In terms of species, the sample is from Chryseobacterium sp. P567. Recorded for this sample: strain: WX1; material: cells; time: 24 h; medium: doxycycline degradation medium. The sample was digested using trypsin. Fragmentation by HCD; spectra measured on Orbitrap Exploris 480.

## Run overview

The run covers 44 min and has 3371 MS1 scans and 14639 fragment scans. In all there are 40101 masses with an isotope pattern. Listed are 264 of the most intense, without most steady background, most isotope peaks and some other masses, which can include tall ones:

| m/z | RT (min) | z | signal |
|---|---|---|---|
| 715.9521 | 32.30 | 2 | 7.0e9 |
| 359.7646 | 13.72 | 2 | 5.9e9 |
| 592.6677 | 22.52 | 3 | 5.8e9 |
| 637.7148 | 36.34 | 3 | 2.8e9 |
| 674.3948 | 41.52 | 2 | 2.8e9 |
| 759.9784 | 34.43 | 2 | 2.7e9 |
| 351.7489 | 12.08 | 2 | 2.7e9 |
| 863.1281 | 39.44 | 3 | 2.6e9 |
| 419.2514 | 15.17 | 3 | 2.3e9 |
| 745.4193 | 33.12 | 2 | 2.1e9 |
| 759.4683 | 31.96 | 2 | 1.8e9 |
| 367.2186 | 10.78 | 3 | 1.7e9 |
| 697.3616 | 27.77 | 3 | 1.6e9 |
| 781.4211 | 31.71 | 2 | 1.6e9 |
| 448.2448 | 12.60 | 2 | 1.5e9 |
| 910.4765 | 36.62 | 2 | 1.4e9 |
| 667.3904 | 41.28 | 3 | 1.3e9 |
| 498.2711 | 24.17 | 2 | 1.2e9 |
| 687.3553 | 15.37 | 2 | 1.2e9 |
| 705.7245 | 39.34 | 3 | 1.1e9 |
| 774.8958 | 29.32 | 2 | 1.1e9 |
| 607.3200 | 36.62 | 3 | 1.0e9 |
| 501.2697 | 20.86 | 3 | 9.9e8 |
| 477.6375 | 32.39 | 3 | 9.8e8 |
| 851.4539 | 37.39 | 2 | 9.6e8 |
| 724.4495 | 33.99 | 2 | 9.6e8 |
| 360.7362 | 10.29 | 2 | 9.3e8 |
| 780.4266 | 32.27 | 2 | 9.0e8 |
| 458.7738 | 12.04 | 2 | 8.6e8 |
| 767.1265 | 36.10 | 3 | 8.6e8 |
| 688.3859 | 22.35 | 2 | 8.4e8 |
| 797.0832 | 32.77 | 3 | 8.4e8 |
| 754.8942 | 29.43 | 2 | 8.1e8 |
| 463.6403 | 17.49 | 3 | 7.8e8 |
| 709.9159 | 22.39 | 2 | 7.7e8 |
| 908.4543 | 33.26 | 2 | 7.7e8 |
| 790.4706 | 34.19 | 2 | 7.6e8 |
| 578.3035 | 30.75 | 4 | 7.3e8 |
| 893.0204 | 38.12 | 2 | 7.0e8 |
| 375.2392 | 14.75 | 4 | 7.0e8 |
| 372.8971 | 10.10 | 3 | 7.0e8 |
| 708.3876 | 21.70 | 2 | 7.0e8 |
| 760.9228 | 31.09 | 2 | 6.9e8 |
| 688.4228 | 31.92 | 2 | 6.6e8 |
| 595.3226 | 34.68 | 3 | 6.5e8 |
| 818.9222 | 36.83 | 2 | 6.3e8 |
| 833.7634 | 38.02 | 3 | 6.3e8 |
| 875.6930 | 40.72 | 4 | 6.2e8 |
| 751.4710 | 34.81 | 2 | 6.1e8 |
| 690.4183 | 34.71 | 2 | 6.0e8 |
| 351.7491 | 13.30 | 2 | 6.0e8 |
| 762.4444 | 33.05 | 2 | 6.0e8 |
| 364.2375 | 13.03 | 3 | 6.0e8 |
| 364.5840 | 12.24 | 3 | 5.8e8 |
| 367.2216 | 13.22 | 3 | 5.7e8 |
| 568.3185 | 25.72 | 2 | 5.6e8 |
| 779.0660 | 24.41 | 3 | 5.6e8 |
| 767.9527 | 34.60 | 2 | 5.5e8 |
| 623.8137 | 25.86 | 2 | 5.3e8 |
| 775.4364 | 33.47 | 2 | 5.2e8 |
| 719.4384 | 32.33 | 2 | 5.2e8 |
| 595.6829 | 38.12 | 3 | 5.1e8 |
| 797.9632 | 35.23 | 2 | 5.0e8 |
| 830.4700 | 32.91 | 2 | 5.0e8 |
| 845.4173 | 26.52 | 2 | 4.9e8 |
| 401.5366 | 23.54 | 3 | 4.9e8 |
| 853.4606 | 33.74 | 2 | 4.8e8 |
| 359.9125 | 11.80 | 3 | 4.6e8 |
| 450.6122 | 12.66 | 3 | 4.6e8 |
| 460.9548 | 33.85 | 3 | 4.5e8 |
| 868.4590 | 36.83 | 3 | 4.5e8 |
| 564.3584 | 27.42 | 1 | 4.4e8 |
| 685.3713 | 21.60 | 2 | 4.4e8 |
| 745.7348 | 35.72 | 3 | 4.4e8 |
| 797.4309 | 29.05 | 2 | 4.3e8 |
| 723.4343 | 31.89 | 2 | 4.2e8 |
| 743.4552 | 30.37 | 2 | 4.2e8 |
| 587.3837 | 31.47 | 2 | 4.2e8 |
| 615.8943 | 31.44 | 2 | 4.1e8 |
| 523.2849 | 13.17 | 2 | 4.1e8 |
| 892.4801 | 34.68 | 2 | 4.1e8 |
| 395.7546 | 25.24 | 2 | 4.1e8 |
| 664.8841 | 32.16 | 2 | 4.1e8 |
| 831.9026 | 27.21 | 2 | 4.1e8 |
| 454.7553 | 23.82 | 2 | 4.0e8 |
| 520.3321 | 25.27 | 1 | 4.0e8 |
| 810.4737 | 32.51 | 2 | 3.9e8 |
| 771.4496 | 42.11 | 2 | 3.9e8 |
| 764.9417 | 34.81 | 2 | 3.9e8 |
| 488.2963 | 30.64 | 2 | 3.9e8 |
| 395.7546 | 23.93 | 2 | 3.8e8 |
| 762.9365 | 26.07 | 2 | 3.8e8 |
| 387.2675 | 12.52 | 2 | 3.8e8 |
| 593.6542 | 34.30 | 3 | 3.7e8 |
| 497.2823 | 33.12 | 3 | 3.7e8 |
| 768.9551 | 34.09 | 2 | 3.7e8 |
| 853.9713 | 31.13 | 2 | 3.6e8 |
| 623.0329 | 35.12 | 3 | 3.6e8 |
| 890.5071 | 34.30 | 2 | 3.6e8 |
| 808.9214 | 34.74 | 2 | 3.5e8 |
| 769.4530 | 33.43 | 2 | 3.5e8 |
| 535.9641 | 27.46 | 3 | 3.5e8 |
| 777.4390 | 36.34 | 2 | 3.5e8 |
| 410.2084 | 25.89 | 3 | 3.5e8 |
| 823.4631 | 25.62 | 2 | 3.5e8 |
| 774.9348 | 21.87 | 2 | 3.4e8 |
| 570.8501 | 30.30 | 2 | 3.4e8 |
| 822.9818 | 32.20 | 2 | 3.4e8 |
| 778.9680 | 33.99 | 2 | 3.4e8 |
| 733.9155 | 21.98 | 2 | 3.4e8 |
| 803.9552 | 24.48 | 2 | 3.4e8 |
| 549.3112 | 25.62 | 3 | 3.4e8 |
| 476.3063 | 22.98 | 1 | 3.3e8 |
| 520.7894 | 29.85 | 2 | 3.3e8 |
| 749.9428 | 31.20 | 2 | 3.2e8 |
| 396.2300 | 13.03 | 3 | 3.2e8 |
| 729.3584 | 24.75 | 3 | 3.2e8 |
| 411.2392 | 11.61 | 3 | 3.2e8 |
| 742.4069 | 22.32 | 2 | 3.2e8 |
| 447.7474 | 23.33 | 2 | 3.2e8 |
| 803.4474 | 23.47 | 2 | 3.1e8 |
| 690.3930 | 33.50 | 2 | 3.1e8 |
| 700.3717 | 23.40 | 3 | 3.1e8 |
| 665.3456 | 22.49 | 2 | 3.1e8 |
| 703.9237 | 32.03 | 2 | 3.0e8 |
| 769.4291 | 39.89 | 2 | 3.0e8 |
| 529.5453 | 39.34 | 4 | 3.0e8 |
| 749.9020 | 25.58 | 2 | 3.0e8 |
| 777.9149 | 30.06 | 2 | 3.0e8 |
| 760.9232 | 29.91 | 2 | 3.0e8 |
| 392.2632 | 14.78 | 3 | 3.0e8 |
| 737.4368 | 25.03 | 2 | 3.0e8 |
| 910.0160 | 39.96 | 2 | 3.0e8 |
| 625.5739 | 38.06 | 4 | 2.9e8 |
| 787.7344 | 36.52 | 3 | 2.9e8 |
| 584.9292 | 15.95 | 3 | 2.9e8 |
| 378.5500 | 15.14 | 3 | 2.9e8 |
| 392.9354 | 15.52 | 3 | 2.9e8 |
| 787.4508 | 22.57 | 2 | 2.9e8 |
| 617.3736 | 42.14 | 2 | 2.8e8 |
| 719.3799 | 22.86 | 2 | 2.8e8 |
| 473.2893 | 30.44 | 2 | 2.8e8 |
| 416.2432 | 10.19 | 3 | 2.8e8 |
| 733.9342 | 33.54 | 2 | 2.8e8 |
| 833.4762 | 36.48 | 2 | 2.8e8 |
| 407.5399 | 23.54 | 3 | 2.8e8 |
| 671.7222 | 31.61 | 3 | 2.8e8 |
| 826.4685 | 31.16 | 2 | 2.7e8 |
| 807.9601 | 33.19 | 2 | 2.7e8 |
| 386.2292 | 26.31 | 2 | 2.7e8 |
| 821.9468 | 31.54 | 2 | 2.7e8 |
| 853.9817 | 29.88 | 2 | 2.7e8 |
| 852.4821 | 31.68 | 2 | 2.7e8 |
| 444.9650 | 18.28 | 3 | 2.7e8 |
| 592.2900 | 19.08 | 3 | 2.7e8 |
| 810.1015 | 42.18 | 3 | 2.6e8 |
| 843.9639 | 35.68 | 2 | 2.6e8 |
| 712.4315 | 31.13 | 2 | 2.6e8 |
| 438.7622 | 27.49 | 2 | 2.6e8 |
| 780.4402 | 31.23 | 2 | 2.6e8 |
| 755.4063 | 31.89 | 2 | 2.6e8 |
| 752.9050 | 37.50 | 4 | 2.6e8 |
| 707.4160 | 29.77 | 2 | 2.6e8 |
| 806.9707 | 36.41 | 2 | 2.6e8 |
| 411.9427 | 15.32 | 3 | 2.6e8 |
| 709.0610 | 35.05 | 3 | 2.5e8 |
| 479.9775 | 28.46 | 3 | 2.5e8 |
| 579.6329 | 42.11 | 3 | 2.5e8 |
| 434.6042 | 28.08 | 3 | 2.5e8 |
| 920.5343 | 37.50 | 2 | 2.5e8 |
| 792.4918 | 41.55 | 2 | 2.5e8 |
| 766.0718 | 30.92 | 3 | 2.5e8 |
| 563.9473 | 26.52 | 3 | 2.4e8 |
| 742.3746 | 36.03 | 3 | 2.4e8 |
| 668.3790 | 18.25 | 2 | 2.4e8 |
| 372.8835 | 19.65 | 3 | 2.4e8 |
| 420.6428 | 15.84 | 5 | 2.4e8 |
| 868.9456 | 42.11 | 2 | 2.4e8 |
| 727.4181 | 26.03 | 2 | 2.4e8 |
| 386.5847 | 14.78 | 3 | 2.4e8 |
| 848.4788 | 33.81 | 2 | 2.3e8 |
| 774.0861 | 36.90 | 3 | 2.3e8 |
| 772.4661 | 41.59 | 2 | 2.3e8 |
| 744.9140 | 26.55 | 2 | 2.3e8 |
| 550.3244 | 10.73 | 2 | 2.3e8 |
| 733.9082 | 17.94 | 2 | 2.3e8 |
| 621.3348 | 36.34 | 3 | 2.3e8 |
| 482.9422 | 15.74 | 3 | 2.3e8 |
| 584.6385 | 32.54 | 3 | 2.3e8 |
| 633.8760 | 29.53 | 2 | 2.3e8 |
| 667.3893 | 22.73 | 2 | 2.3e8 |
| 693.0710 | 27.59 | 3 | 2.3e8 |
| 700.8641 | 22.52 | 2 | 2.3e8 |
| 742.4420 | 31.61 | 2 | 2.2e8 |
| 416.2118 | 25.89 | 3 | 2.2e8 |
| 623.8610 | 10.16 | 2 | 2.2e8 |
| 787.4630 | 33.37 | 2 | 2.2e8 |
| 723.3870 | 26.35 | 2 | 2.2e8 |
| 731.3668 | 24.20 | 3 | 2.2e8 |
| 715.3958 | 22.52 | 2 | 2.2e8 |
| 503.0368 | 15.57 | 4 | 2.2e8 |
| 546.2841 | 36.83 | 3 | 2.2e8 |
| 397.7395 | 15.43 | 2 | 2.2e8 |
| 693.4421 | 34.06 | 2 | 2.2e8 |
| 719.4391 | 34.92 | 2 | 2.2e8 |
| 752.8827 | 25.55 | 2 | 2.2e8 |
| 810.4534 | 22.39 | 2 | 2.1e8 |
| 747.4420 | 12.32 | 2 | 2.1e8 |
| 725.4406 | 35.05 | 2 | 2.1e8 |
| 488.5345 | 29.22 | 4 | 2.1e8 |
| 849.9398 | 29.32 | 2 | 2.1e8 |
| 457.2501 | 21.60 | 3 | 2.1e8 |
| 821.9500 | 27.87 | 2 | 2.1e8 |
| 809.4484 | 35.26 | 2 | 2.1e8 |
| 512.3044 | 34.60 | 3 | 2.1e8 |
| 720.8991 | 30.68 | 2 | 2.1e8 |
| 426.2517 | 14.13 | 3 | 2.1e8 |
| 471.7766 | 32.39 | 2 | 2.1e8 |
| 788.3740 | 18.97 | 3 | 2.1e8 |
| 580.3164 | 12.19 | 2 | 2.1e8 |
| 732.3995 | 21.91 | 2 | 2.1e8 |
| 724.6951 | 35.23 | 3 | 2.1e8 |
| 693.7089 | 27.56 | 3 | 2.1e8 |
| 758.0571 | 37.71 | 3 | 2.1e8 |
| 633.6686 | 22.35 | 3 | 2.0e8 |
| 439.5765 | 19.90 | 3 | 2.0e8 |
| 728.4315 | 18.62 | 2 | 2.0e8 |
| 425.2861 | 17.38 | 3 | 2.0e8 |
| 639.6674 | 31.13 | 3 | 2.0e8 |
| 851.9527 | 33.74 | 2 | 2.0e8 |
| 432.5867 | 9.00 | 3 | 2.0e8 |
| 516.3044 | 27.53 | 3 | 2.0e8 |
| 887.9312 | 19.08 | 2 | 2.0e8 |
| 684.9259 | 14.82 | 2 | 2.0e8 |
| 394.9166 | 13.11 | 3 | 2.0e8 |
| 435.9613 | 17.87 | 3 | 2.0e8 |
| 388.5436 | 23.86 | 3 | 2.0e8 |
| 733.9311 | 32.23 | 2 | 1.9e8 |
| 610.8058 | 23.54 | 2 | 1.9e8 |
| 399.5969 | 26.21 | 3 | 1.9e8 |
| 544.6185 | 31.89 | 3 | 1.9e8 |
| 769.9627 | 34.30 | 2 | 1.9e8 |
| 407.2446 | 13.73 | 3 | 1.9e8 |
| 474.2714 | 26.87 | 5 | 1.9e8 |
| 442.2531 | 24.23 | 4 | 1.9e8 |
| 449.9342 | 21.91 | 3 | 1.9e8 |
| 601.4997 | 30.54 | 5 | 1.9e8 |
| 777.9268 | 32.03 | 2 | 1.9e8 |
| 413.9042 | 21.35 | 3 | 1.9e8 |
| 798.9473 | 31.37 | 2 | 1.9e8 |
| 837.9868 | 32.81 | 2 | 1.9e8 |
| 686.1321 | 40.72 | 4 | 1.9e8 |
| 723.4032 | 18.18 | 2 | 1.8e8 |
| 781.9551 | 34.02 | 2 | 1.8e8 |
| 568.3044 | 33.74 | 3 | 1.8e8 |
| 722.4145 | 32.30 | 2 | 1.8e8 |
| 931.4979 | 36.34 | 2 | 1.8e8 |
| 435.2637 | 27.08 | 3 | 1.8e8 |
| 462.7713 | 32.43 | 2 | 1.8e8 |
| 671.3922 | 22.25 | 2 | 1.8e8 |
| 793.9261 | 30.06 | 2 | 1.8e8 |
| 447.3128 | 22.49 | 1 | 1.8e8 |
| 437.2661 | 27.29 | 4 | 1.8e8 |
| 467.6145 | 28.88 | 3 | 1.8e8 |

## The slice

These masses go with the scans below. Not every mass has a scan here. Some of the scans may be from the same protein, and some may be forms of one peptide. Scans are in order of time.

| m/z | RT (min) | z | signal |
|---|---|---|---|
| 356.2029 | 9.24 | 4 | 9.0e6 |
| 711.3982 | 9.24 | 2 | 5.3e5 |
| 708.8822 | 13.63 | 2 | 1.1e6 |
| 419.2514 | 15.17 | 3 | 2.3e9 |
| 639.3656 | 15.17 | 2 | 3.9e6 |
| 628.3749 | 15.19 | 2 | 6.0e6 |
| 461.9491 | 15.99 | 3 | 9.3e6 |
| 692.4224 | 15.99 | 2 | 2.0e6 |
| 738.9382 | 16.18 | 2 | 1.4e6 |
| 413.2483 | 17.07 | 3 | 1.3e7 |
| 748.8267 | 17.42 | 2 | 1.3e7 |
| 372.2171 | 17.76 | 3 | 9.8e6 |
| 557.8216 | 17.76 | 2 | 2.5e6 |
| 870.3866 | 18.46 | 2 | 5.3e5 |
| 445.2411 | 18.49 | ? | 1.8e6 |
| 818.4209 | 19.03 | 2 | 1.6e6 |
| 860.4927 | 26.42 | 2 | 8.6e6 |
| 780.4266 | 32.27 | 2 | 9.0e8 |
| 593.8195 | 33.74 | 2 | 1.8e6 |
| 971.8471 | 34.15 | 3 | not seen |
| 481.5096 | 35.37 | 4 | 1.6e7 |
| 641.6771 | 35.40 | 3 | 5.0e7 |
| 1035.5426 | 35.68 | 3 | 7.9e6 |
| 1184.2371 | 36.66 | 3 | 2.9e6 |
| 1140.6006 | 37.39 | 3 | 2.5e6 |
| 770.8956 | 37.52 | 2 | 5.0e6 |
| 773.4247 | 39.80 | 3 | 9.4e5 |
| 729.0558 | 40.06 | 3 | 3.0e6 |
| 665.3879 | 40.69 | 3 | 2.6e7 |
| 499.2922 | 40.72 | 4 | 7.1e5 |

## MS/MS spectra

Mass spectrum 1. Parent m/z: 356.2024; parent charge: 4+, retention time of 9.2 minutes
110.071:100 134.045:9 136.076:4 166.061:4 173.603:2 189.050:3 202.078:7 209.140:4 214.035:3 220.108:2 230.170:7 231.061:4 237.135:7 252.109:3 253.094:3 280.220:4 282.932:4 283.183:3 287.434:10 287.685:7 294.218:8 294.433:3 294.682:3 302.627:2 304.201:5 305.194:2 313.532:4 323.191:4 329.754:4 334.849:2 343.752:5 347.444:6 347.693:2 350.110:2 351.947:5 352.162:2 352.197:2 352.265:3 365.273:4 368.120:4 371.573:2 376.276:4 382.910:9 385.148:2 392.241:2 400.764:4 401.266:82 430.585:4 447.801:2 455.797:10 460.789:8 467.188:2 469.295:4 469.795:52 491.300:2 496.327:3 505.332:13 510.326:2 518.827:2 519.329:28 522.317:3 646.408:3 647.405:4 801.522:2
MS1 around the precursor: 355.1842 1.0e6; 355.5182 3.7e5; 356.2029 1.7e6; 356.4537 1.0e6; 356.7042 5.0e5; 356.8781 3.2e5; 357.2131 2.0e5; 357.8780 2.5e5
Marked peaks: 110.071 imm. H; 401.266 b3^2; 469.795 b4^2; 519.329 b5^2; 134.045 y1; 294.218 b1^2; 460.789 b4-18^2; 230.170 tag ion; 237.135 internal HV; 351.947 prec-17^4; 343.752 b2^2; 313.532 b4^3; 231.061 y2-17; 209.140 internal HV-28; 368.120 y3-17; 253.094 internal DH; 252.109 internal HN; 801.522 b3; 510.326 b5-18^2; 385.148 y3; 352.162 internal VDH; 302.627 y5-17^2; 467.188 y4-17; 352.197 prec-17^4+i; 392.241 b6^3
Best match: (tmt)-K(tmt)VDHVHND [0.99]
From: Copper-binding protein MbnP-like domain-containing protein (EU348_12590, A0A411DNM6, Chryseobacterium indologenes)

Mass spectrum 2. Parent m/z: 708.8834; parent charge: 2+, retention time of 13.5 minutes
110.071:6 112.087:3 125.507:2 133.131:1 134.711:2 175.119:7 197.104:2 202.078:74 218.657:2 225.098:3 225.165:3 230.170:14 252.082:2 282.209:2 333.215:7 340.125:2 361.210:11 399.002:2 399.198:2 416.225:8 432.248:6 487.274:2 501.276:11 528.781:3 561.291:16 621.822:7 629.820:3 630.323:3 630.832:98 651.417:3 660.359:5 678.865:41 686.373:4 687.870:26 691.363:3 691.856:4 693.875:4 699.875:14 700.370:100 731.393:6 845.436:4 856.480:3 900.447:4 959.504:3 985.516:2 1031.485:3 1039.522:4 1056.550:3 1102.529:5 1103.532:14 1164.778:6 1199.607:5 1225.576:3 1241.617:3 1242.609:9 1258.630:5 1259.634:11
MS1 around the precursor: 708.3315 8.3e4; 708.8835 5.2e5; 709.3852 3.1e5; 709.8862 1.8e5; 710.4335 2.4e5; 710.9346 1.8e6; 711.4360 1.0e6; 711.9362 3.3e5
Marked peaks: 700.370 prec-17^2; 561.291 b3; 230.170 tag ion; 699.875 prec-18^2; 361.210 b1; 501.276 b7^2; 416.225 y4; 175.119 y1; 333.215 a1; 621.822 b10^2; 731.393 b5; 432.248 b2; 660.359 b4; 686.373 y6; 845.436 b6; 1039.522 y10-17; 528.781 y10^2; 856.480 y8; 112.087 imm. R-17; 1056.550 y10; 985.516 y9; 399.198 y4-17
Best match: (tmt)-MAEVANRPSGR [0.90]
From: Tetratricopeptide repeat protein (EU348_19200, A0A411DS80, Chryseobacterium indologenes)

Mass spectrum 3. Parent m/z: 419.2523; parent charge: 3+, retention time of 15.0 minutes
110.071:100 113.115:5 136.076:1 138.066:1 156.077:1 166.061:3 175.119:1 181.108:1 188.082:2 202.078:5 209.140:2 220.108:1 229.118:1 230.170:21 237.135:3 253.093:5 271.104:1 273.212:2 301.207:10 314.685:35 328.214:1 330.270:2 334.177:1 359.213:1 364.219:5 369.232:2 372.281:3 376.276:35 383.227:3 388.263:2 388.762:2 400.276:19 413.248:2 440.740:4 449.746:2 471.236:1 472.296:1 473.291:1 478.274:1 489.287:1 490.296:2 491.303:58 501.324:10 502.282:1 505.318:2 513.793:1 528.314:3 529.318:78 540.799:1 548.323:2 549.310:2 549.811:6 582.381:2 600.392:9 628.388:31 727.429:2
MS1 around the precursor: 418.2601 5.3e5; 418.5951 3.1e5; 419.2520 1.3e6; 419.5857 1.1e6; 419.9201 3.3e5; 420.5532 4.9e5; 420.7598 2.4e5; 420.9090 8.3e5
Marked peaks: 110.071 imm. H; 529.318 b3; 491.303 y2; 314.685 y3^2; 376.276 y1; 628.388 b4; 230.170 tag ion; 400.276 b2; 501.324 a3; 301.207 b1; 600.392 a4; 364.219 y4^2; 253.093 internal HD; 440.740 b6^2; 372.281 a2; 383.227 b5^2; 237.135 internal VH; 273.212 a1; 727.429 y4; 413.248 prec-18^3; 209.140 internal VH-28; 473.291 y2-18; 229.118 internal VE; 478.274 y6^2
Best match: (tmt)-AVEVHDK(tmt) [0.99]
From: Small ribosomal subunit protein bS1 (AOB46_04880, A0A0N1KSP9, Chryseobacterium indologenes)

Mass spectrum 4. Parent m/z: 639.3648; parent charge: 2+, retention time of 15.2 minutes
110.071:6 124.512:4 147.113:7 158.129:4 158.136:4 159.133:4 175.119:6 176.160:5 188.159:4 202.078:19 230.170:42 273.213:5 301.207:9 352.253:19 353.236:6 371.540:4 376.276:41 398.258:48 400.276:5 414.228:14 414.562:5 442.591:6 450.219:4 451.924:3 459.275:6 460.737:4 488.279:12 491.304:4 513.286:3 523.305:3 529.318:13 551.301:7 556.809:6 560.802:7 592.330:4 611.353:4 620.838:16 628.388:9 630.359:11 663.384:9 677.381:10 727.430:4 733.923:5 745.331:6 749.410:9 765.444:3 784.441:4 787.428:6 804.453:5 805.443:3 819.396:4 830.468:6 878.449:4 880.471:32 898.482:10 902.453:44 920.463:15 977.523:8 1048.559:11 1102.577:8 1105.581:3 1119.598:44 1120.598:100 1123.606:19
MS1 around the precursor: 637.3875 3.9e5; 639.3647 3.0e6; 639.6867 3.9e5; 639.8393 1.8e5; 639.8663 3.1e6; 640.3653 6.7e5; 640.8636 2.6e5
Compared with scan 3, the neutral mass is about 21.98 Da heavier. Shared peaks include scan 3's b1, b2, b3, b4 and y1. Shifted by that mass: scan 3's y2 to 513.286, y4 to 749.410.
Marked peaks: 902.453 b6; 230.170 tag ion; 376.276 y1; 529.318 b3; 630.359 prec-18^2; 628.388 b4; 301.207 b1; 749.410 y4; 977.523 y6; 110.071 imm. H; 400.276 b2; 273.213 a1; 878.449 y5; 765.444 b5; 513.286 y2
Best match: (tmt)-AVEVHDK(tmt), carrying a sodium ion in place of a proton (+21.982 Da) at an undetermined site [0.90]
From: Small ribosomal subunit protein bS1 (AOB46_04880, A0A0N1KSP9, Chryseobacterium indologenes)

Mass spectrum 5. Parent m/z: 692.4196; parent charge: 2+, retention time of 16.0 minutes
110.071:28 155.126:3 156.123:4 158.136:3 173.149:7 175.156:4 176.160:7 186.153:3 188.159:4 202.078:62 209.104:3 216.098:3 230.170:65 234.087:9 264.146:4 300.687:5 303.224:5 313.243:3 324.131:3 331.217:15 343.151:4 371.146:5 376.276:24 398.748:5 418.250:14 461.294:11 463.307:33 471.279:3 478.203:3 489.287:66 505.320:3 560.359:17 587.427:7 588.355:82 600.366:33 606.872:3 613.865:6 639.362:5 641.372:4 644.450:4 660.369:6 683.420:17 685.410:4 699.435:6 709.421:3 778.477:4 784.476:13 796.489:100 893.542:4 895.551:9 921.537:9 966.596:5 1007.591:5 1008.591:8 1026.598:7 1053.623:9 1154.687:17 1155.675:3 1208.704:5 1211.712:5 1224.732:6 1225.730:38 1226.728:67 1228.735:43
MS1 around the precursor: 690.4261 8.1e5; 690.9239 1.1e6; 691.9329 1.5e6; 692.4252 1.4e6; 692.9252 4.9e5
Marked peaks: 796.489 y5; 588.355 b4; 489.287 b3; 230.170 tag ion; 463.307 y2; 600.366 y3; 110.071 imm. H; 376.276 y1; 683.420 prec-18^2; 560.359 a4; 331.217 b1; 418.250 b2; 784.476 b6; 461.294 a3; 1053.623 y8; 895.551 y6; 921.537 b7; 699.435 y4; 966.596 y7; 398.748 y5^2; 303.224 a1; 778.477 y5-18; 893.542 a7; 685.410 b5; 471.279 b3-18
Best match: (tmt)-TSAVPVHSK(tmt) [0.99]
From: a variant or close relative of Pirin family protein (EG352_20040, A0AAD1DWT9, Chryseobacterium indologenes)

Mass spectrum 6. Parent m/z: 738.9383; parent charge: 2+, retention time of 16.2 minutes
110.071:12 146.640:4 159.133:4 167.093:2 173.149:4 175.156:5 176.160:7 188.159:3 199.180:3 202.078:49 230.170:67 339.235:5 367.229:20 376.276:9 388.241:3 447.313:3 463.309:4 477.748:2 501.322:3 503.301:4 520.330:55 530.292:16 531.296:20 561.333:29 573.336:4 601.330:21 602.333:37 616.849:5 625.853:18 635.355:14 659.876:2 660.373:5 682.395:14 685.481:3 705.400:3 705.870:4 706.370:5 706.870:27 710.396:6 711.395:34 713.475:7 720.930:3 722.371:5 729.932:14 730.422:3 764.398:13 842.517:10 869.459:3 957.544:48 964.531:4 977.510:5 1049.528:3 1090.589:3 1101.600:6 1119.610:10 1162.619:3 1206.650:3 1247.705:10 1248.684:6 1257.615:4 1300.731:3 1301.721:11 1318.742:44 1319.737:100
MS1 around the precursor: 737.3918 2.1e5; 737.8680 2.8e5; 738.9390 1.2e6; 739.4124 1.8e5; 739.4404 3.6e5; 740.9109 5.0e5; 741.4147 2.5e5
Marked peaks: 230.170 tag ion; 520.330 y3; 957.544 b6; 602.333 internal K(tmt)ED; 561.333 y6^2; 625.853 y7^2; 682.395 y8^2; 635.355 y4; 729.932 prec-18^2; 764.398 y5; 842.517 b5; 376.276 y1; 713.475 b4; 1101.600 b8; 616.849 y7-18^2; 503.301 y3-17; 463.309 y2; 685.481 a4; 199.180 a2; 730.422 prec-17^2
Best match: LLEK(tmt)EDGSK(tmt) [0.99]
From: Small ribosomal subunit protein bS1 (AOB46_04880, A0A0N1KSP9, Chryseobacterium indologenes)

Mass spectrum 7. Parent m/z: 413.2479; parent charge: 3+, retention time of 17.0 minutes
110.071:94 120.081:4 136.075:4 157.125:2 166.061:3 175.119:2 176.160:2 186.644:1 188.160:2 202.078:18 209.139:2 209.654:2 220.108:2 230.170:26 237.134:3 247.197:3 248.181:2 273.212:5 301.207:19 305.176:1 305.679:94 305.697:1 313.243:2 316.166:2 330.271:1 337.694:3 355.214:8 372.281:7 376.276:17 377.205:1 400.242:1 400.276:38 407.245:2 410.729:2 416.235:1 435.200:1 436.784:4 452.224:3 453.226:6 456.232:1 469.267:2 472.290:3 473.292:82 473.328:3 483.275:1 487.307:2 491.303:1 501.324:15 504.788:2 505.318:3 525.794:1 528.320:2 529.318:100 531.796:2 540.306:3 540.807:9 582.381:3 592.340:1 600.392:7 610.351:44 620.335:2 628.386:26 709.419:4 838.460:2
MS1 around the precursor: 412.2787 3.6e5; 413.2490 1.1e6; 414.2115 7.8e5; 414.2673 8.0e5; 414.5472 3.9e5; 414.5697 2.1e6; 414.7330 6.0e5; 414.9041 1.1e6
Against scan 3, this peptide measures about 18.01 Da lighter. Shared peaks include scan 3's b1, b2, b3, b4 and y1. Shifted by that mass, divided by the ion's charge: that scan's y2 to 473.292, y3^2 to 305.679, y4 to 709.419, y4^2 to 355.214, y6^2 to 469.267.
Marked peaks: 529.318 b3; 305.679 y3^2; 110.071 imm. H; 473.292 y2; 610.351 y3; 400.276 b2; 230.170 tag ion; 628.386 b4; 301.207 b1; 376.276 y1; 501.324 a3; 355.214 y4^2; 372.281 a2; 600.392 a4; 273.212 a1; 709.419 y4; 237.134 internal VH; 407.245 prec-18^3; 410.729 y5-18^2; 209.139 internal VH-28; 469.267 y6^2; 838.460 y5; 592.340 y3-18
Best match: (tmt)-AVEVHD(-h2o)K(tmt) [0.90]
From: Small ribosomal subunit protein bS1 (AOB46_04880, A0A0N1KSP9, Chryseobacterium indologenes)

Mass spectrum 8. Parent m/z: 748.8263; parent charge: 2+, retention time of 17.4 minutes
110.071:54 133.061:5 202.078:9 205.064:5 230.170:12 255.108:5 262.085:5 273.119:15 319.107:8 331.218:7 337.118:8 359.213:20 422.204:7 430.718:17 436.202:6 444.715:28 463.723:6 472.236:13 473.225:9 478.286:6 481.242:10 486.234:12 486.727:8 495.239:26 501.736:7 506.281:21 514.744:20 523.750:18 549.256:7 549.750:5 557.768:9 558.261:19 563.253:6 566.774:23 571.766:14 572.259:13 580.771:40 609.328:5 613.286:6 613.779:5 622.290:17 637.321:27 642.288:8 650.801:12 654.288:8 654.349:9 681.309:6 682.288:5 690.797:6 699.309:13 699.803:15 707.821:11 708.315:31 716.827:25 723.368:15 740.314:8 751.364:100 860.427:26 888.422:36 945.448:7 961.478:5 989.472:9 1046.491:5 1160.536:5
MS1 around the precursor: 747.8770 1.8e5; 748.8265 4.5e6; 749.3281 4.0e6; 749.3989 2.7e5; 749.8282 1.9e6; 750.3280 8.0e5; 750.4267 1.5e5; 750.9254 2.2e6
Marked peaks: 751.364 b4; 110.071 imm. H; 580.771 b8^2; 888.422 b5; 444.715 b5^2; 637.321 b3; 860.427 a5; 495.239 b6^2; 716.827 prec-64^2; 506.281 b2; 514.744 b7-18^2; 359.213 b1; 523.750 b7^2; 273.119 y3-64; 723.368 a4; 571.766 b8-18^2; 572.259 b8-17^2; 230.170 tag ion; 486.234 b6-18^2; 989.472 b6; 740.314 prec-17^2; 654.288 b9^2; 337.118 y3; 319.107 y3-18; 486.727 b6-17^2; 331.218 a1; 478.286 a2; 436.202 b5-17^2; 205.064 internal M(ox)G; 609.328 a3; 961.478 a6; 682.288 y7-64; 1160.536 b8; 1046.491 b7; 262.085 internal NM(ox); 133.061 y1
Best match: (tmt)-EFMNHTGNM(ox)GN [0.99]
From: Copper-binding protein MbnP-like domain-containing protein (EU348_12590, A0A411DNM6, Chryseobacterium indologenes)

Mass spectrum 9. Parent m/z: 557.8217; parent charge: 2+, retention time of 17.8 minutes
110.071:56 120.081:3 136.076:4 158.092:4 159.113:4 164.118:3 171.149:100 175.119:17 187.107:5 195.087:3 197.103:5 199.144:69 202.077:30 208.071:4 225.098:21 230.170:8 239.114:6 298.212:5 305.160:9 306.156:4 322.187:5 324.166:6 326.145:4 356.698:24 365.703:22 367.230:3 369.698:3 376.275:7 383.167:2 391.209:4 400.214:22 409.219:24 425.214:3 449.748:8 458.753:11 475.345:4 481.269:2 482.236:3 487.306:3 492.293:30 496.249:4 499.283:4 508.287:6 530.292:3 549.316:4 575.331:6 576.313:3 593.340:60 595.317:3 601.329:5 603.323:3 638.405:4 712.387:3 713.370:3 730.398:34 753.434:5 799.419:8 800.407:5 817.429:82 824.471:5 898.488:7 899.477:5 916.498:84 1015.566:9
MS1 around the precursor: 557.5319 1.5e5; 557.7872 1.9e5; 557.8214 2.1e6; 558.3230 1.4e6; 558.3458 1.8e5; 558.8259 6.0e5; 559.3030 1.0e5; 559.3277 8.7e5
Marked peaks: 171.149 a2; 916.498 y8; 817.429 y7; 199.144 b2; 593.340 y5; 110.071 imm. H; 730.398 y6; 492.293 y4; 356.698 y6-18^2; 409.219 y7^2; 365.703 y6^2; 400.214 y7-18^2; 225.098 internal SH; 175.119 y1; 458.753 y8^2; 305.160 y2-17; 1015.566 y9; 799.419 y7-18; 449.748 y8-18^2; 898.488 y8-18; 508.287 y9^2; 239.114 internal HT; 324.166 internal VSH; 575.331 y5-18; 187.107 internal VS; 322.187 y2; 800.407 y7-17; 899.477 y8-17; 197.103 internal SH-28; 298.212 b3; 326.145 internal SHT; 499.283 y9-18^2; 159.113 internal VS-28; 306.156 internal VSH-18; 158.092 y1-17; 367.230 b4-18; 120.081 imm. F; 425.214 internal VSHT; 713.370 y6-17; 712.387 y6-18; 576.313 y5-17; 383.167 internal SHTG
Best match: VVVSHTGIFR [0.99]
From: Small ribosomal subunit protein bS1 (AOB46_04880, A0A0N1KSP9, Chryseobacterium indologenes)

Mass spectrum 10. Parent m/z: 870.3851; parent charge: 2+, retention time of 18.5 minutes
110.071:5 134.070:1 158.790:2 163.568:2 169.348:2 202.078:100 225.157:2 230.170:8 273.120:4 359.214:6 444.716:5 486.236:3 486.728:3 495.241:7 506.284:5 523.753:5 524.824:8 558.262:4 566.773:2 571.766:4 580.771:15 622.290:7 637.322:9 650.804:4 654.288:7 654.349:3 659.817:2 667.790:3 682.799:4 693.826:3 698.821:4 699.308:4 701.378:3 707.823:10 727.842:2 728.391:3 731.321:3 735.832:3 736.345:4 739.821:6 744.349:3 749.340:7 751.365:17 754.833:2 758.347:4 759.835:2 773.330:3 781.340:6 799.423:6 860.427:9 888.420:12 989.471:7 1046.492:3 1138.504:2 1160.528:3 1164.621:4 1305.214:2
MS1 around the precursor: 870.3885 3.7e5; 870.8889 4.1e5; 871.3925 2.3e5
Compared with scan 8, this peptide measures about 243.12 Da heavier. Shared peaks include scan 8's b4, b5, b6, b7, b7^2, b8, b8^2 and b9^2.
Marked peaks: 751.365 b4; 580.771 b8^2; 888.420 b5; 860.427 a5; 637.322 b3; 230.170 tag ion; 989.471 b6; 654.288 b9^2; 739.821 b11^2; 781.340 b12-18^2; 359.214 b1; 506.284 b2; 523.753 b7^2; 110.071 imm. H; 273.120 internal TGN; 682.799 b10^2; 571.766 b8-18^2; 1046.492 b7; 1160.528 b8
Best match: (tmt)-EFMNHTGNM(ox)GNTAA [0.99]
From: Copper-binding protein MbnP-like domain-containing protein (EU348_12590, A0A411DNM6, Chryseobacterium indologenes)

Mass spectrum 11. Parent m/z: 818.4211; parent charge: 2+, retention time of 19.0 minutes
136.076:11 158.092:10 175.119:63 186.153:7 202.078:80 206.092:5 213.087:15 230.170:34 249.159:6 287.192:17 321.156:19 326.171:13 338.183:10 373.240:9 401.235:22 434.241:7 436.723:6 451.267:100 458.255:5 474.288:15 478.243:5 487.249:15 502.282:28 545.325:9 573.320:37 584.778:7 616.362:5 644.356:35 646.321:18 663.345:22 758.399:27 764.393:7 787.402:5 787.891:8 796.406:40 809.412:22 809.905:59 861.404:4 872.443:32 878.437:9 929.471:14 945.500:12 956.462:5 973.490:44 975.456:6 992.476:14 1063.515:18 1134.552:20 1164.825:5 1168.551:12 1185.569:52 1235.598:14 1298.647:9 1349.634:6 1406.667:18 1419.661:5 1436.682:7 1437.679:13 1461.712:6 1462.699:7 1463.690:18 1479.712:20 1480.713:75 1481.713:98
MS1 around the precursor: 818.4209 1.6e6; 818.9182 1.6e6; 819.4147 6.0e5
Marked peaks: 451.267 y3; 175.119 y1; 809.905 prec-17^2; 1185.569 b10; 973.490 b8; 573.320 b4; 644.356 b5; 230.170 tag ion; 872.443 b7; 502.282 b3; 758.399 b6; 809.412 prec-18^2; 663.345 y5; 401.235 b2; 1134.552 y10; 321.156 y2-17; 646.321 y5-17; 1063.515 y9; 287.192 b1; 474.288 a3; 213.087 internal PD; 992.476 y8; 1235.598 y11; 326.171 internal PDL; 945.500 a8; 1168.551 b10-17; 136.076 imm. Y; 338.183 y2; 158.092 y1-17; 545.325 a4; 1298.647 b11; 878.437 y7; 373.240 a2; 434.241 y3-17; 764.393 y6; 1349.634 y12; 1461.712 b12; 975.456 y8-17; 616.362 a5; 956.462 b8-17; 861.404 y7-17
Best match: (tmt)-GNTAANNTPDLYR [0.99]
From: Copper-binding protein MbnP-like domain-containing protein (EU348_12590, A0A411DNM6, Chryseobacterium indologenes)

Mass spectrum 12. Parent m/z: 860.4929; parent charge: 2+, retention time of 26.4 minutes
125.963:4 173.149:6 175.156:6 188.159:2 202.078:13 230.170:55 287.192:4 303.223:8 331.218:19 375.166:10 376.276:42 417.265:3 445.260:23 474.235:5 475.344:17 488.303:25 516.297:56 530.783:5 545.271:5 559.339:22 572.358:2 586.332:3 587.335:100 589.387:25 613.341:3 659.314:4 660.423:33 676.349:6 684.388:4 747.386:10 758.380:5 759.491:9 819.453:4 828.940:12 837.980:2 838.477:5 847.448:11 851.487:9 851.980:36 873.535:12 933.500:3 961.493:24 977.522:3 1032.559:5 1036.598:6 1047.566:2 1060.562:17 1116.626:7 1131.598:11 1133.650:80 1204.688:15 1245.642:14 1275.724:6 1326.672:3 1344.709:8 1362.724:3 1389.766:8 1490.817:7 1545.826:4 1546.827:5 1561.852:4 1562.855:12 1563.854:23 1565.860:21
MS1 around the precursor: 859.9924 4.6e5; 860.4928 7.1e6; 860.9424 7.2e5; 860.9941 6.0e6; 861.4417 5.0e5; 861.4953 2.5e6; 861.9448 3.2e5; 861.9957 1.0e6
Marked peaks: 587.335 b4; 1133.650 y8; 516.297 b3; 230.170 tag ion; 376.276 y1; 851.980 prec-17^2; 660.423 y4; 589.387 y3; 488.303 a3; 961.493 b7; 445.260 b2; 559.339 a4; 331.218 b1; 475.344 y2; 1060.562 b8; 1204.688 y9; 1245.642 b10; 873.535 y6; 847.448 b6; 1131.598 b9; 375.166 internal PYN; 759.491 y5; 851.487 prec-18^2; 1344.709 b11; 303.223 a1; 1389.766 y11; 1116.626 y8-17; 1275.724 y10; 1036.598 y7; 474.235 internal PYNV; 545.271 internal PYNVA; 819.453 a6; 659.314 internal PYNVAN; 684.388 b5; 933.500 a7; 417.265 a2; 572.358 y3-17
Best match: (tmt)-TNAAPYNVANVK(tmt) [0.99]
From: T9SS type A sorting domain-containing protein (EU348_02115, A0A411DI31, Chryseobacterium indologenes)

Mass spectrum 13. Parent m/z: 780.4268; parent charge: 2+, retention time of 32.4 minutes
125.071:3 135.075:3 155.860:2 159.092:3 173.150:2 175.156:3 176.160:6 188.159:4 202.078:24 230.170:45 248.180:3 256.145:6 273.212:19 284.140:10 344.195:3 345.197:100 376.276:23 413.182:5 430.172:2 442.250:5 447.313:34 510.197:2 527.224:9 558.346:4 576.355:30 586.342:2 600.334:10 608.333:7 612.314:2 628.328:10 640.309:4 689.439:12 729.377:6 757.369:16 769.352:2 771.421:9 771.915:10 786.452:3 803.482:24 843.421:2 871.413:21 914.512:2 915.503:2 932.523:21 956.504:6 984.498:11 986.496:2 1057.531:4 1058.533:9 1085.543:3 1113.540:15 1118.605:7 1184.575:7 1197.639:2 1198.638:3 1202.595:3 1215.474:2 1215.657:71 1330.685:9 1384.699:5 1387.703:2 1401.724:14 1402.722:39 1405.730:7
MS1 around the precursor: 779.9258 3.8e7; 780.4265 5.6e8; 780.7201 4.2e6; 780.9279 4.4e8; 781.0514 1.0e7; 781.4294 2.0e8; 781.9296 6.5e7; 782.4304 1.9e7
Marked peaks: 345.197 b1; 1215.657 y8; 230.170 tag ion; 447.313 y2; 576.355 y3; 803.482 y5; 376.276 y1; 871.413 b5; 932.523 y6; 757.369 b4; 1113.540 b7; 689.439 y4; 984.498 b6; 284.140 internal PW; 600.334 a3; 771.915 prec-17^2; 628.328 b3; 771.421 prec-18^2; 527.224 internal PWEN; 1184.575 b8; 1118.605 y7; 608.333 y8^2; 956.504 a6; 256.145 internal PW-28; 729.377 a4; 442.250 b2; 413.182 internal PWE; 640.309 internal PWENI; 558.346 y3-18; 159.092 imm. W; 786.452 y5-17; 1198.638 y8-17; 1085.543 a7; 843.421 a5; 769.352 internal PWENIE; 1197.639 y8-18; 915.503 y6-17; 914.512 y6-18; 430.172 internal WEN
Best match: (tmt)-DPWENIEAK(tmt) [0.99]
From: Small ribosomal subunit protein bS1 (AOB46_04880, A0A0N1KSP9, Chryseobacterium indologenes)

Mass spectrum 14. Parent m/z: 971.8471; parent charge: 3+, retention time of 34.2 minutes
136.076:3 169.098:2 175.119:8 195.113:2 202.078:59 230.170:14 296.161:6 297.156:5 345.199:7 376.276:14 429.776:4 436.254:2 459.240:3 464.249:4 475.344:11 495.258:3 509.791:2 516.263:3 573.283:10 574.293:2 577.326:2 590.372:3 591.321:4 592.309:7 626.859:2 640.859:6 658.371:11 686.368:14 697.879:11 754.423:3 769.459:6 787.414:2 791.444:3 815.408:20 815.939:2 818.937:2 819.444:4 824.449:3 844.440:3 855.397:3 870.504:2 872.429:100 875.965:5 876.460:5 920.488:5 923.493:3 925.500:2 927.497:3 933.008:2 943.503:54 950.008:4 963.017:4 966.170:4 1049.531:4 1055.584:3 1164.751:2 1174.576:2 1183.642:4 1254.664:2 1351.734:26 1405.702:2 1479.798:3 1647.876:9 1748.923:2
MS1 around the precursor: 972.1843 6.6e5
Marked peaks: 376.276 y1; 230.170 tag ion; 697.879 b8^2; 475.344 y2; 640.859 b7^2; 876.460 b11^2+i; 875.965 b11^2; 920.488 y6; 1049.531 y7; 819.444 b10^2+i; 591.321 b6^2; 429.776 b4^2; 791.444 y5; 136.076 imm. Y; 754.423 b9^2; 590.372 y3; 923.493 b12-18^2; 516.263 y7-18^2; 509.791 b5^2; 818.937 b10^2; 1405.702 y10
Best match: (tmt)-GK(tmt)VDC(cam)YVNIENLEESNDVK(tmt) isolated at M+1 [0.80]; alternatively (tmt)-GK(tmt)VDC(cam)YVNLENLEESNDVK(tmt) isolated at M+1 [0.15]
The sequence fits with Ile and with Leu.
From: YicC family protein (EU348_06065, A0A411DK90, Chryseobacterium indologenes)

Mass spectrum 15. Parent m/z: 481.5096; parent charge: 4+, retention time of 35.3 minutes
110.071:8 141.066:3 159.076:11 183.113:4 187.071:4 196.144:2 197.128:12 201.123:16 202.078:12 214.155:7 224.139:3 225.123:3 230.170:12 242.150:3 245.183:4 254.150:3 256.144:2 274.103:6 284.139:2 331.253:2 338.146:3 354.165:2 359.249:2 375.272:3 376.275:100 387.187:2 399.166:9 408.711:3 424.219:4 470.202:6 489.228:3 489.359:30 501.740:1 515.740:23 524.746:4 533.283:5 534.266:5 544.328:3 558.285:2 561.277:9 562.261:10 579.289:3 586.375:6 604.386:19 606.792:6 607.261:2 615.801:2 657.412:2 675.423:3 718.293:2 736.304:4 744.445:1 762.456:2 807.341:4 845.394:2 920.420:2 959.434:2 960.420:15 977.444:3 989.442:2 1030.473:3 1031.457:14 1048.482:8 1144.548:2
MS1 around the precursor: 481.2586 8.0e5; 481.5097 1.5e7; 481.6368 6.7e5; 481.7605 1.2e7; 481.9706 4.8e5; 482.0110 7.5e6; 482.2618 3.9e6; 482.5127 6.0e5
Marked peaks: 376.275 y1; 489.359 y2; 515.740 b9-18^2; 604.386 y3; 201.123 internal LS; 960.420 b8-17; 1031.457 b9-17; 230.170 tag ion; 159.076 internal SA; 562.261 b5-17; 561.277 b5-18; 399.166 internal PWD; 1048.482 b9; 110.071 imm. H; 214.155 a2; 586.375 y3-18; 274.103 internal SAD; 470.202 internal PWDA; 187.071 internal DA; 524.746 b9^2; 424.219 b4-18; 245.183 y2^2; 183.113 internal LS-18; 225.123 b2-17; 1030.473 b9-18; 224.139 b2-18; 675.423 y4; 579.289 b5; 141.066 internal SA-18; 338.146 internal EAH; 977.444 b8; 242.150 b2; 489.228 b8^2; 657.412 y4-18; 354.165 b3-17; 284.139 internal PW; 1144.548 b10-17; 359.249 y1-17; 959.434 b8-18; 256.144 internal PW-28; 762.456 y5; 615.801 b11-18^2; 845.394 b7-17; 387.187 internal DALS; 744.445 y5-18
Best match: QLEAHPWDALSADLK(tmt) [0.99]
From: Small ribosomal subunit protein bS1 (AOB46_04880, A0A0N1KSP9, Chryseobacterium indologenes)

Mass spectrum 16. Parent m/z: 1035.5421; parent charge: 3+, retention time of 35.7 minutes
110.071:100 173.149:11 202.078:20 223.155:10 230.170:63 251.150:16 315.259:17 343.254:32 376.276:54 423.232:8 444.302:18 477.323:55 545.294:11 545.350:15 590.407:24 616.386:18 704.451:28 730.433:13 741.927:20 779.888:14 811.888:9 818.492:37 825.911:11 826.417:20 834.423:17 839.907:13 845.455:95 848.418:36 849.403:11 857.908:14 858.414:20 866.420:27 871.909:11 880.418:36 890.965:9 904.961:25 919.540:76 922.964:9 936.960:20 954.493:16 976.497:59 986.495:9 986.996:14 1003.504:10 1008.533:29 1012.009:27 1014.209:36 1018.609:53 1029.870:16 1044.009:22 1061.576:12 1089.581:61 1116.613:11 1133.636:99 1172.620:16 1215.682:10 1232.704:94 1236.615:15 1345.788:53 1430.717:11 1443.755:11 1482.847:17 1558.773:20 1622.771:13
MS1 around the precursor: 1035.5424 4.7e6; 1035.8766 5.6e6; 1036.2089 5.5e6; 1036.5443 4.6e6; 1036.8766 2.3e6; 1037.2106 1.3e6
Marked peaks: 110.071 imm. H; 1133.636 y8; 1232.704 y9; 919.540 y6; 230.170 tag ion; 477.323 y2; 376.276 y1; 1345.788 y10; 1018.609 y7; 818.492 y5; 880.418 b14^2; 343.254 b1; 704.451 y4; 590.407 y3; 1044.009 b17^2; 741.927 y11^2; 936.960 b15^2; 444.302 b2; 1482.847 y11; 315.259 a1; 251.150 internal HL; 1029.870 prec-17^3; 545.350 b3; 1236.615 b9; 986.996 b16^2+i; 1622.771 b13; 871.909 b14-17^2; 1116.613 y8-17; 1215.682 y9-17; 223.155 internal HL-28; 986.495 b16^2
Best match: (tmt)-LTTSNDMLMGSNQHLVDVTNNLTK(tmt) [0.99]
From: Copper-binding protein MbnP-like domain-containing protein (EU348_12590, A0A411DNM6, Chryseobacterium indologenes)

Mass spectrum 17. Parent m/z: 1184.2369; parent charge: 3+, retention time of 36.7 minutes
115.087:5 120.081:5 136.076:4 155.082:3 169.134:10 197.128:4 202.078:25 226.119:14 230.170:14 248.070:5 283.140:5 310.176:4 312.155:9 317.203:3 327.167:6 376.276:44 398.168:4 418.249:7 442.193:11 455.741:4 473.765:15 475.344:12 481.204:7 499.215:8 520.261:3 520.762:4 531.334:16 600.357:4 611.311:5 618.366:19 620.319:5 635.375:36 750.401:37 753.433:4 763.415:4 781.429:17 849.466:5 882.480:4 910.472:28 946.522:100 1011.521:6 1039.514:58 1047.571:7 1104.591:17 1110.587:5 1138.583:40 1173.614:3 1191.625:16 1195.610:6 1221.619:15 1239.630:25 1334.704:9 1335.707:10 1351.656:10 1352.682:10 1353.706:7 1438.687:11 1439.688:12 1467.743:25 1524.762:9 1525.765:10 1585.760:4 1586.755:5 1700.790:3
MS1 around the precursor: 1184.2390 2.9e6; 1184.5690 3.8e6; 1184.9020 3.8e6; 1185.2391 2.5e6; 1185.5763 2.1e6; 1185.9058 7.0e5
Marked peaks: 946.522 y6; 1039.514 b7; 376.276 y1; 1138.583 b8; 750.401 y4; 635.375 y3; 910.472 b6; 1467.743 b11; 1239.630 b9; 618.366 b4; 781.429 b5; 1104.591 y8; 1191.625 y9; 531.334 b3; 1221.619 b9-18; 473.765 y6^2; 230.170 tag ion; 226.119 internal PQ; 475.344 y2; 1439.688 y11+i; 442.193 internal PQTD; 1438.687 y11; 1335.707 b10-18+i; 1525.765 b12+i; 1351.656 y10; 169.134 internal PV-28; 1524.762 b12; 1334.704 b10-18; 312.155 internal PVD; 1047.571 y7; 418.249 b2; 1011.521 a7; 327.167 internal PQT; 120.081 imm. F; 1110.587 a8; 283.140 internal GPQ; 849.466 y5; 1586.755 y12+i; 248.070 internal SC(cam); 763.415 b5-18; 882.480 a6; 753.433 a5; 197.128 internal PV; 1585.760 y12; 398.168 internal DGPQ; 136.076 imm. Y; 600.357 b4-18; 155.082 internal GP; 317.203 b1; 1700.790 y13; 1173.614 y9-18
Best match: (tmt)-STLSYEEVTLDGPQTDFSC(cam)SGTPVDC(cam)VK(tmt) [0.99]
From: 5'-nucleotidase SurE (surE, A0A411DS38, Chryseobacterium indologenes)

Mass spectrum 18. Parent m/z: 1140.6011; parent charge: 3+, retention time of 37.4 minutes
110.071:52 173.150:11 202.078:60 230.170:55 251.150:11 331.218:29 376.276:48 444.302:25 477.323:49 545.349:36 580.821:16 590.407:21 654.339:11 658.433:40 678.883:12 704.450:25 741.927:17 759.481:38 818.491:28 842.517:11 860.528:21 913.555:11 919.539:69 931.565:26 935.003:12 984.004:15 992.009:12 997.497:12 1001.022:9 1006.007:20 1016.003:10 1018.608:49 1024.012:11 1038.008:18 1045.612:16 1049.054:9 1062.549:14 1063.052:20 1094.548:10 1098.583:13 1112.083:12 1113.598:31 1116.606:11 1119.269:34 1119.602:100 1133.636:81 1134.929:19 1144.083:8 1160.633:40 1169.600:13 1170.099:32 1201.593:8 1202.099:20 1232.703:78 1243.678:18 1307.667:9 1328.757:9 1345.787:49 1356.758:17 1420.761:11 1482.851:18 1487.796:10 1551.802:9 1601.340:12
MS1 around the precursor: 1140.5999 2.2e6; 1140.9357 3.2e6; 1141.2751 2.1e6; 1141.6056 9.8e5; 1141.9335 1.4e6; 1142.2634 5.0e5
Marked peaks: no assignments
Best match: unidentified

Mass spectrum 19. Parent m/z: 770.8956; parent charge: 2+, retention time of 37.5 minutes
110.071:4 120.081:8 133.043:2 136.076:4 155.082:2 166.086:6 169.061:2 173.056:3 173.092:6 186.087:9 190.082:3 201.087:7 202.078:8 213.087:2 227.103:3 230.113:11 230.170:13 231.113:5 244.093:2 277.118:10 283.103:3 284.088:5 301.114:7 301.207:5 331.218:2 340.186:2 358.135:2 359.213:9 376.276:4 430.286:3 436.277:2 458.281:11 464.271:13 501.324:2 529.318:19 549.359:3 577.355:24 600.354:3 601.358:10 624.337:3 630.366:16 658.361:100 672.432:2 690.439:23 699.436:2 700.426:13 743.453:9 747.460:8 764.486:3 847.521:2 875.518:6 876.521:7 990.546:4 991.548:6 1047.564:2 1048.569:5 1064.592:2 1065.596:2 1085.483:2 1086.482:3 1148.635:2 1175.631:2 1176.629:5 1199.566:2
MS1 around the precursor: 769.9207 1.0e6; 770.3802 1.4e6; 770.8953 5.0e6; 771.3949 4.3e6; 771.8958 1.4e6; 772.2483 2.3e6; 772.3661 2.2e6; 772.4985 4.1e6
Marked peaks: 577.355 b3; 690.439 b4; 230.170 tag ion; 464.271 b2; 277.118 y2-18; 120.081 imm. F; 747.460 b5; 301.114 internal GQD; 166.086 y1; 875.518 b6; 301.207 b1; 990.546 b7; 136.076 imm. Y; 549.359 a3; 1047.564 b8; 847.521 a6; 672.432 b4-18; 436.277 a2; 1175.631 b9; 358.135 internal GQDG
Best match: (tmt)-AYLLGQDGQAEF [0.99]
From: Copper-binding protein MbnP-like domain-containing protein (EU348_12590, A0A411DNM6, Chryseobacterium indologenes)

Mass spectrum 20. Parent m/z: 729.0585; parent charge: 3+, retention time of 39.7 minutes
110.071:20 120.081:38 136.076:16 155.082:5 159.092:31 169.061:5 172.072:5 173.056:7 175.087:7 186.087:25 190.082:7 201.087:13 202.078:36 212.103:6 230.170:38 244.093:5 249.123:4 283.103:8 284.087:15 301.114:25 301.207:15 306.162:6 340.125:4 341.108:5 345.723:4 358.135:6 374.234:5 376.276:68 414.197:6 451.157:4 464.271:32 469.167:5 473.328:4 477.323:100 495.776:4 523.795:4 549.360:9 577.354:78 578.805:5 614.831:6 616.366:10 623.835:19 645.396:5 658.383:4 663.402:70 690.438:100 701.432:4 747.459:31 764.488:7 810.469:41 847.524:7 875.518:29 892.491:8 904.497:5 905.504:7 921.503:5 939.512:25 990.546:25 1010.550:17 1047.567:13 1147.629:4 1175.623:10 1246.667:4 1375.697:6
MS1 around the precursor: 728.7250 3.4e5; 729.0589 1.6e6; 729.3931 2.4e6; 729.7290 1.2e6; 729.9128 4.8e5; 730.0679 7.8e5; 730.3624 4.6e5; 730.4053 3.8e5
Compared with scan 19, this peptide measures about 644.38 Da heavier. The peaks in common include scan 19's b2, b3, b4, b5, b6, b7, b8 and b9. Shifted by that mass: scan 19's y1 to 810.469 (y4 here).
Marked peaks: 690.438 b4; 477.323 y2; 577.354 b3; 663.402 y3; 376.276 y1; 810.469 y4; 230.170 tag ion; 120.081 imm. F; 464.271 b2; 159.092 imm. W; 747.459 b5; 875.518 b6; 301.114 internal GQD; 186.087 internal GQ; 990.546 b7; 939.512 y5; 1010.550 y6; 136.076 imm. Y; 301.207 b1; 201.087 internal AE; 1047.567 b8; 1175.623 b9; 549.360 a3; 173.056 internal DG; 847.524 a6; 1375.697 b11; 358.135 internal GQDG; 414.197 internal LGQD; 244.093 internal QD; 645.396 y3-18; 921.503 y5-18; 1246.667 b10; 1147.629 a9
Best match: (tmt)-AYLLGQDGQAEFWTK(tmt) [0.99]
From: Copper-binding protein MbnP-like domain-containing protein (EU348_12590, A0A411DNM6, Chryseobacterium indologenes)

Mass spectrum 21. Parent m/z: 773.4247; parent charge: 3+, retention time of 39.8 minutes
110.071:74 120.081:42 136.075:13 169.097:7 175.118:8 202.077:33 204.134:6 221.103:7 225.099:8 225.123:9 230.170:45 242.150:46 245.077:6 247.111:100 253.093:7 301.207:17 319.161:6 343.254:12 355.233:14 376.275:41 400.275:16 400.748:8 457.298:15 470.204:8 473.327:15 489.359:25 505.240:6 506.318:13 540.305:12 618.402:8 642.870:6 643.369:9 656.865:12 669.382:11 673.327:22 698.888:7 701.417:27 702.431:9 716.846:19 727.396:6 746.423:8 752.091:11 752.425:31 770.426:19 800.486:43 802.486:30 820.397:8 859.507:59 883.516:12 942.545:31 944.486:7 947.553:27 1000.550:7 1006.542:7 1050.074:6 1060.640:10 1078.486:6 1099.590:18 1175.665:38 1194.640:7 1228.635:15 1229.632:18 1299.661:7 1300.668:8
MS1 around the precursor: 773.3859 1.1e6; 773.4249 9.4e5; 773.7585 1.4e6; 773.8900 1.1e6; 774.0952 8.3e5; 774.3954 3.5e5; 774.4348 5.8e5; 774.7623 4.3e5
Marked peaks: 110.071 imm. H; 859.507 y6; 230.170 tag ion; 800.486 b6; 120.081 imm. F; 376.275 y1; 1175.665 b9; 942.545 y7-64; 802.486 y5; 701.417 b5; 947.553 b7; 489.359 y2; 301.207 b1; 400.275 b2; 457.298 b3; 656.865 b10^2; 752.091 prec-64^3; 1060.640 b8; 225.099 internal DH-28; 618.402 y3; 1006.542 y7; 253.093 internal DH
Best match: (tmt)-AVGPFVFIDHM(ox)GPSELK(tmt) [0.99]
From: Pirin family protein (EG352_20040, A0AAD1DWT9, Chryseobacterium indologenes)

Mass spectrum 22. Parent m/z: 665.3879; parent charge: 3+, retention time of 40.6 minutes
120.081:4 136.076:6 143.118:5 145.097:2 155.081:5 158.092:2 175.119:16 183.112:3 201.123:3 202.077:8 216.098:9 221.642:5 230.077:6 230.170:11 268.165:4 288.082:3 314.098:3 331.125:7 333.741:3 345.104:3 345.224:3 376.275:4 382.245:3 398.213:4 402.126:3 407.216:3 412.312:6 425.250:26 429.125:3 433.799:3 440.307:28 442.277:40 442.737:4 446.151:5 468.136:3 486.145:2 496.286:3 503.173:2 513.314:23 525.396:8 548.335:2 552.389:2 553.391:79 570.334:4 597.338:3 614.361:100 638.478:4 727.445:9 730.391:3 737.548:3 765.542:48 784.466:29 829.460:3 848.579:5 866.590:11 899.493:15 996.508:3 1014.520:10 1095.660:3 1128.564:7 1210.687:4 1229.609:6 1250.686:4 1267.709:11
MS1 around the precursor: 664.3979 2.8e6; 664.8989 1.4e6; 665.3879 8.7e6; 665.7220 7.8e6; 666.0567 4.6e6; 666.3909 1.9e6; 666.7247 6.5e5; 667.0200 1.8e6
Marked peaks: 614.361 y6; 553.391 b3; 765.542 b5; 442.277 y4; 784.466 y8; 440.307 b2; 425.250 y4-17; 513.314 y5; 175.119 y1; 899.493 y9; 866.590 b6; 230.170 tag ion; 1267.709 b10; 1014.520 y10; 727.445 y7; 216.098 internal TN; 525.396 a3; 331.125 internal TND; 1128.564 y11; 230.077 internal ND; 1229.609 y12; 412.312 a2; 155.081 internal PG; 848.579 b6-18; 221.642 y4^2; 446.151 internal TNDD; 268.165 internal PGI; 1250.686 b10-17; 1210.687 b9; 737.548 a5; 288.082 internal DDG; 201.123 internal VT; 496.286 y5-17; 996.508 y10-18; 345.224 y3; 402.126 internal NDDG; 1095.660 b8; 183.112 internal VT-18; 597.338 y6-17; 345.104 internal NDD; 158.092 y1-17
Best match: (tmt)-PLILVTNDDGITAPGIR [0.99]
From: 5'-nucleotidase SurE (surE, A0A411DS38, Chryseobacterium indologenes)

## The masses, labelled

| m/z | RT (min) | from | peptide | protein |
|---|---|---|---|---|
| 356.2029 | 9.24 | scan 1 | (tmt)-K(tmt)VDHVHND | Copper-binding protein MbnP-like domain-containing protein (A0A411DNM6) |
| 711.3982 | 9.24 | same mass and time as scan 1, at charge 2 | (tmt)-K(tmt)VDHVHND | Copper-binding protein MbnP-like domain-containing protein (A0A411DNM6) |
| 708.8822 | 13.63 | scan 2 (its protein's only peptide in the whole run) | (tmt)-MAEVANRPSGR | Tetratricopeptide repeat protein (A0A411DS80) (rests on one peptide) |
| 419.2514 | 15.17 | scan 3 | (tmt)-AVEVHDK(tmt) | Small ribosomal subunit protein bS1 (A0A0N1KSP9) |
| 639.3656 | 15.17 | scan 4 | (tmt)-AVEVHDK(tmt), carrying a sodium ion in place of a proton (+21.982 Da) at an undetermined site | Small ribosomal subunit protein bS1 (A0A0N1KSP9) |
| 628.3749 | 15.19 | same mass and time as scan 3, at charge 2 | (tmt)-AVEVHDK(tmt) | Small ribosomal subunit protein bS1 (A0A0N1KSP9) |
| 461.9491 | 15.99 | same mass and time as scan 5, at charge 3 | (tmt)-TSAVPVHSK(tmt) | a variant or close relative of Pirin family protein (A0AAD1DWT9) |
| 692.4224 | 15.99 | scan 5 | (tmt)-TSAVPVHSK(tmt) | a variant or close relative of Pirin family protein (A0AAD1DWT9) |
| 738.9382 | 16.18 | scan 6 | LLEK(tmt)EDGSK(tmt) | Small ribosomal subunit protein bS1 (A0A0N1KSP9) |
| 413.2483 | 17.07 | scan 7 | (tmt)-AVEVHD(-h2o)K(tmt) | Small ribosomal subunit protein bS1 (A0A0N1KSP9) |
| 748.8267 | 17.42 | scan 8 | (tmt)-EFMNHTGNM(ox)GN | Copper-binding protein MbnP-like domain-containing protein (A0A411DNM6) |
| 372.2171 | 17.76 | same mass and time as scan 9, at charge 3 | VVVSHTGIFR | Small ribosomal subunit protein bS1 (A0A0N1KSP9) |
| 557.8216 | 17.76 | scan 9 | VVVSHTGIFR | Small ribosomal subunit protein bS1 (A0A0N1KSP9) |
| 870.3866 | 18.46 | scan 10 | (tmt)-EFMNHTGNM(ox)GNTAA | Copper-binding protein MbnP-like domain-containing protein (A0A411DNM6) |
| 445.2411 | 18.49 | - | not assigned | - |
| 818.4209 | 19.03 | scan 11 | (tmt)-GNTAANNTPDLYR | Copper-binding protein MbnP-like domain-containing protein (A0A411DNM6) |
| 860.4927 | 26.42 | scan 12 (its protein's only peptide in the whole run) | (tmt)-TNAAPYNVANVK(tmt) | T9SS type A sorting domain-containing protein (A0A411DI31) (rests on one peptide) |
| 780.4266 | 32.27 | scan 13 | (tmt)-DPWENIEAK(tmt) | Small ribosomal subunit protein bS1 (A0A0N1KSP9) |
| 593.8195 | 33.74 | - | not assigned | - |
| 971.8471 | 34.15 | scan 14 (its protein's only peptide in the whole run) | (tmt)-GK(tmt)VDC(cam)YVNIENLEESNDVK(tmt) isolated at M+1 (I or L uncertain) | YicC family protein (A0A411DK90) (rests on one peptide) |
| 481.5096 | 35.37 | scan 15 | QLEAHPWDALSADLK(tmt) | Small ribosomal subunit protein bS1 (A0A0N1KSP9) |
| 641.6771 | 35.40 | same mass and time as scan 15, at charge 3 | QLEAHPWDALSADLK(tmt) | Small ribosomal subunit protein bS1 (A0A0N1KSP9) |
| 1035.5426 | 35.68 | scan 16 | (tmt)-LTTSNDMLMGSNQHLVDVTNNLTK(tmt) | Copper-binding protein MbnP-like domain-containing protein (A0A411DNM6) |
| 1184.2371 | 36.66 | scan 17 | (tmt)-STLSYEEVTLDGPQTDFSC(cam)SGTPVDC(cam)VK(tmt) | surE |
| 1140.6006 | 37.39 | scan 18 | not assigned | - |
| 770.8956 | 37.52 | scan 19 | (tmt)-AYLLGQDGQAEF | Copper-binding protein MbnP-like domain-containing protein (A0A411DNM6) |
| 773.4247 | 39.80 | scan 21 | (tmt)-AVGPFVFIDHM(ox)GPSELK(tmt) | Pirin family protein (A0AAD1DWT9) |
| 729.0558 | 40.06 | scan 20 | (tmt)-AYLLGQDGQAEFWTK(tmt) | Copper-binding protein MbnP-like domain-containing protein (A0A411DNM6) |
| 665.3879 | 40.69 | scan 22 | (tmt)-PLILVTNDDGITAPGIR | surE |
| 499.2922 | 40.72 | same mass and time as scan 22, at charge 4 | (tmt)-PLILVTNDDGITAPGIR | surE |

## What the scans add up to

- Scans 1, 8, 10, 11, 16, 19 and 20: 7 peptides of Copper-binding protein MbnP-like domain-containing protein (EU348_12590, A0A411DNM6, Chryseobacterium indologenes). These scans cover residues 139-153, 184-205, 243-266 and 269-276 of its 276 residues.
- Scans 3, 4, 6, 7, 9, 13 and 15: 5 peptides of Small ribosomal subunit protein bS1 (AOB46_04880, A0A0N1KSP9, Chryseobacterium indologenes). These scans cover residues 292-306, 383-391, 489-495, 514-522 and 543-552 of its 596 residues.
- Scans 5 and 21: 2 peptides of Pirin family protein (EG352_20040, A0AAD1DWT9, Chryseobacterium indologenes) or of its close relatives.
- Scans 17 and 22: 2 peptides of 5'-nucleotidase SurE (surE, A0A411DS38, Chryseobacterium indologenes). These scans cover residues 4-20 and 52-79 of its 262 residues.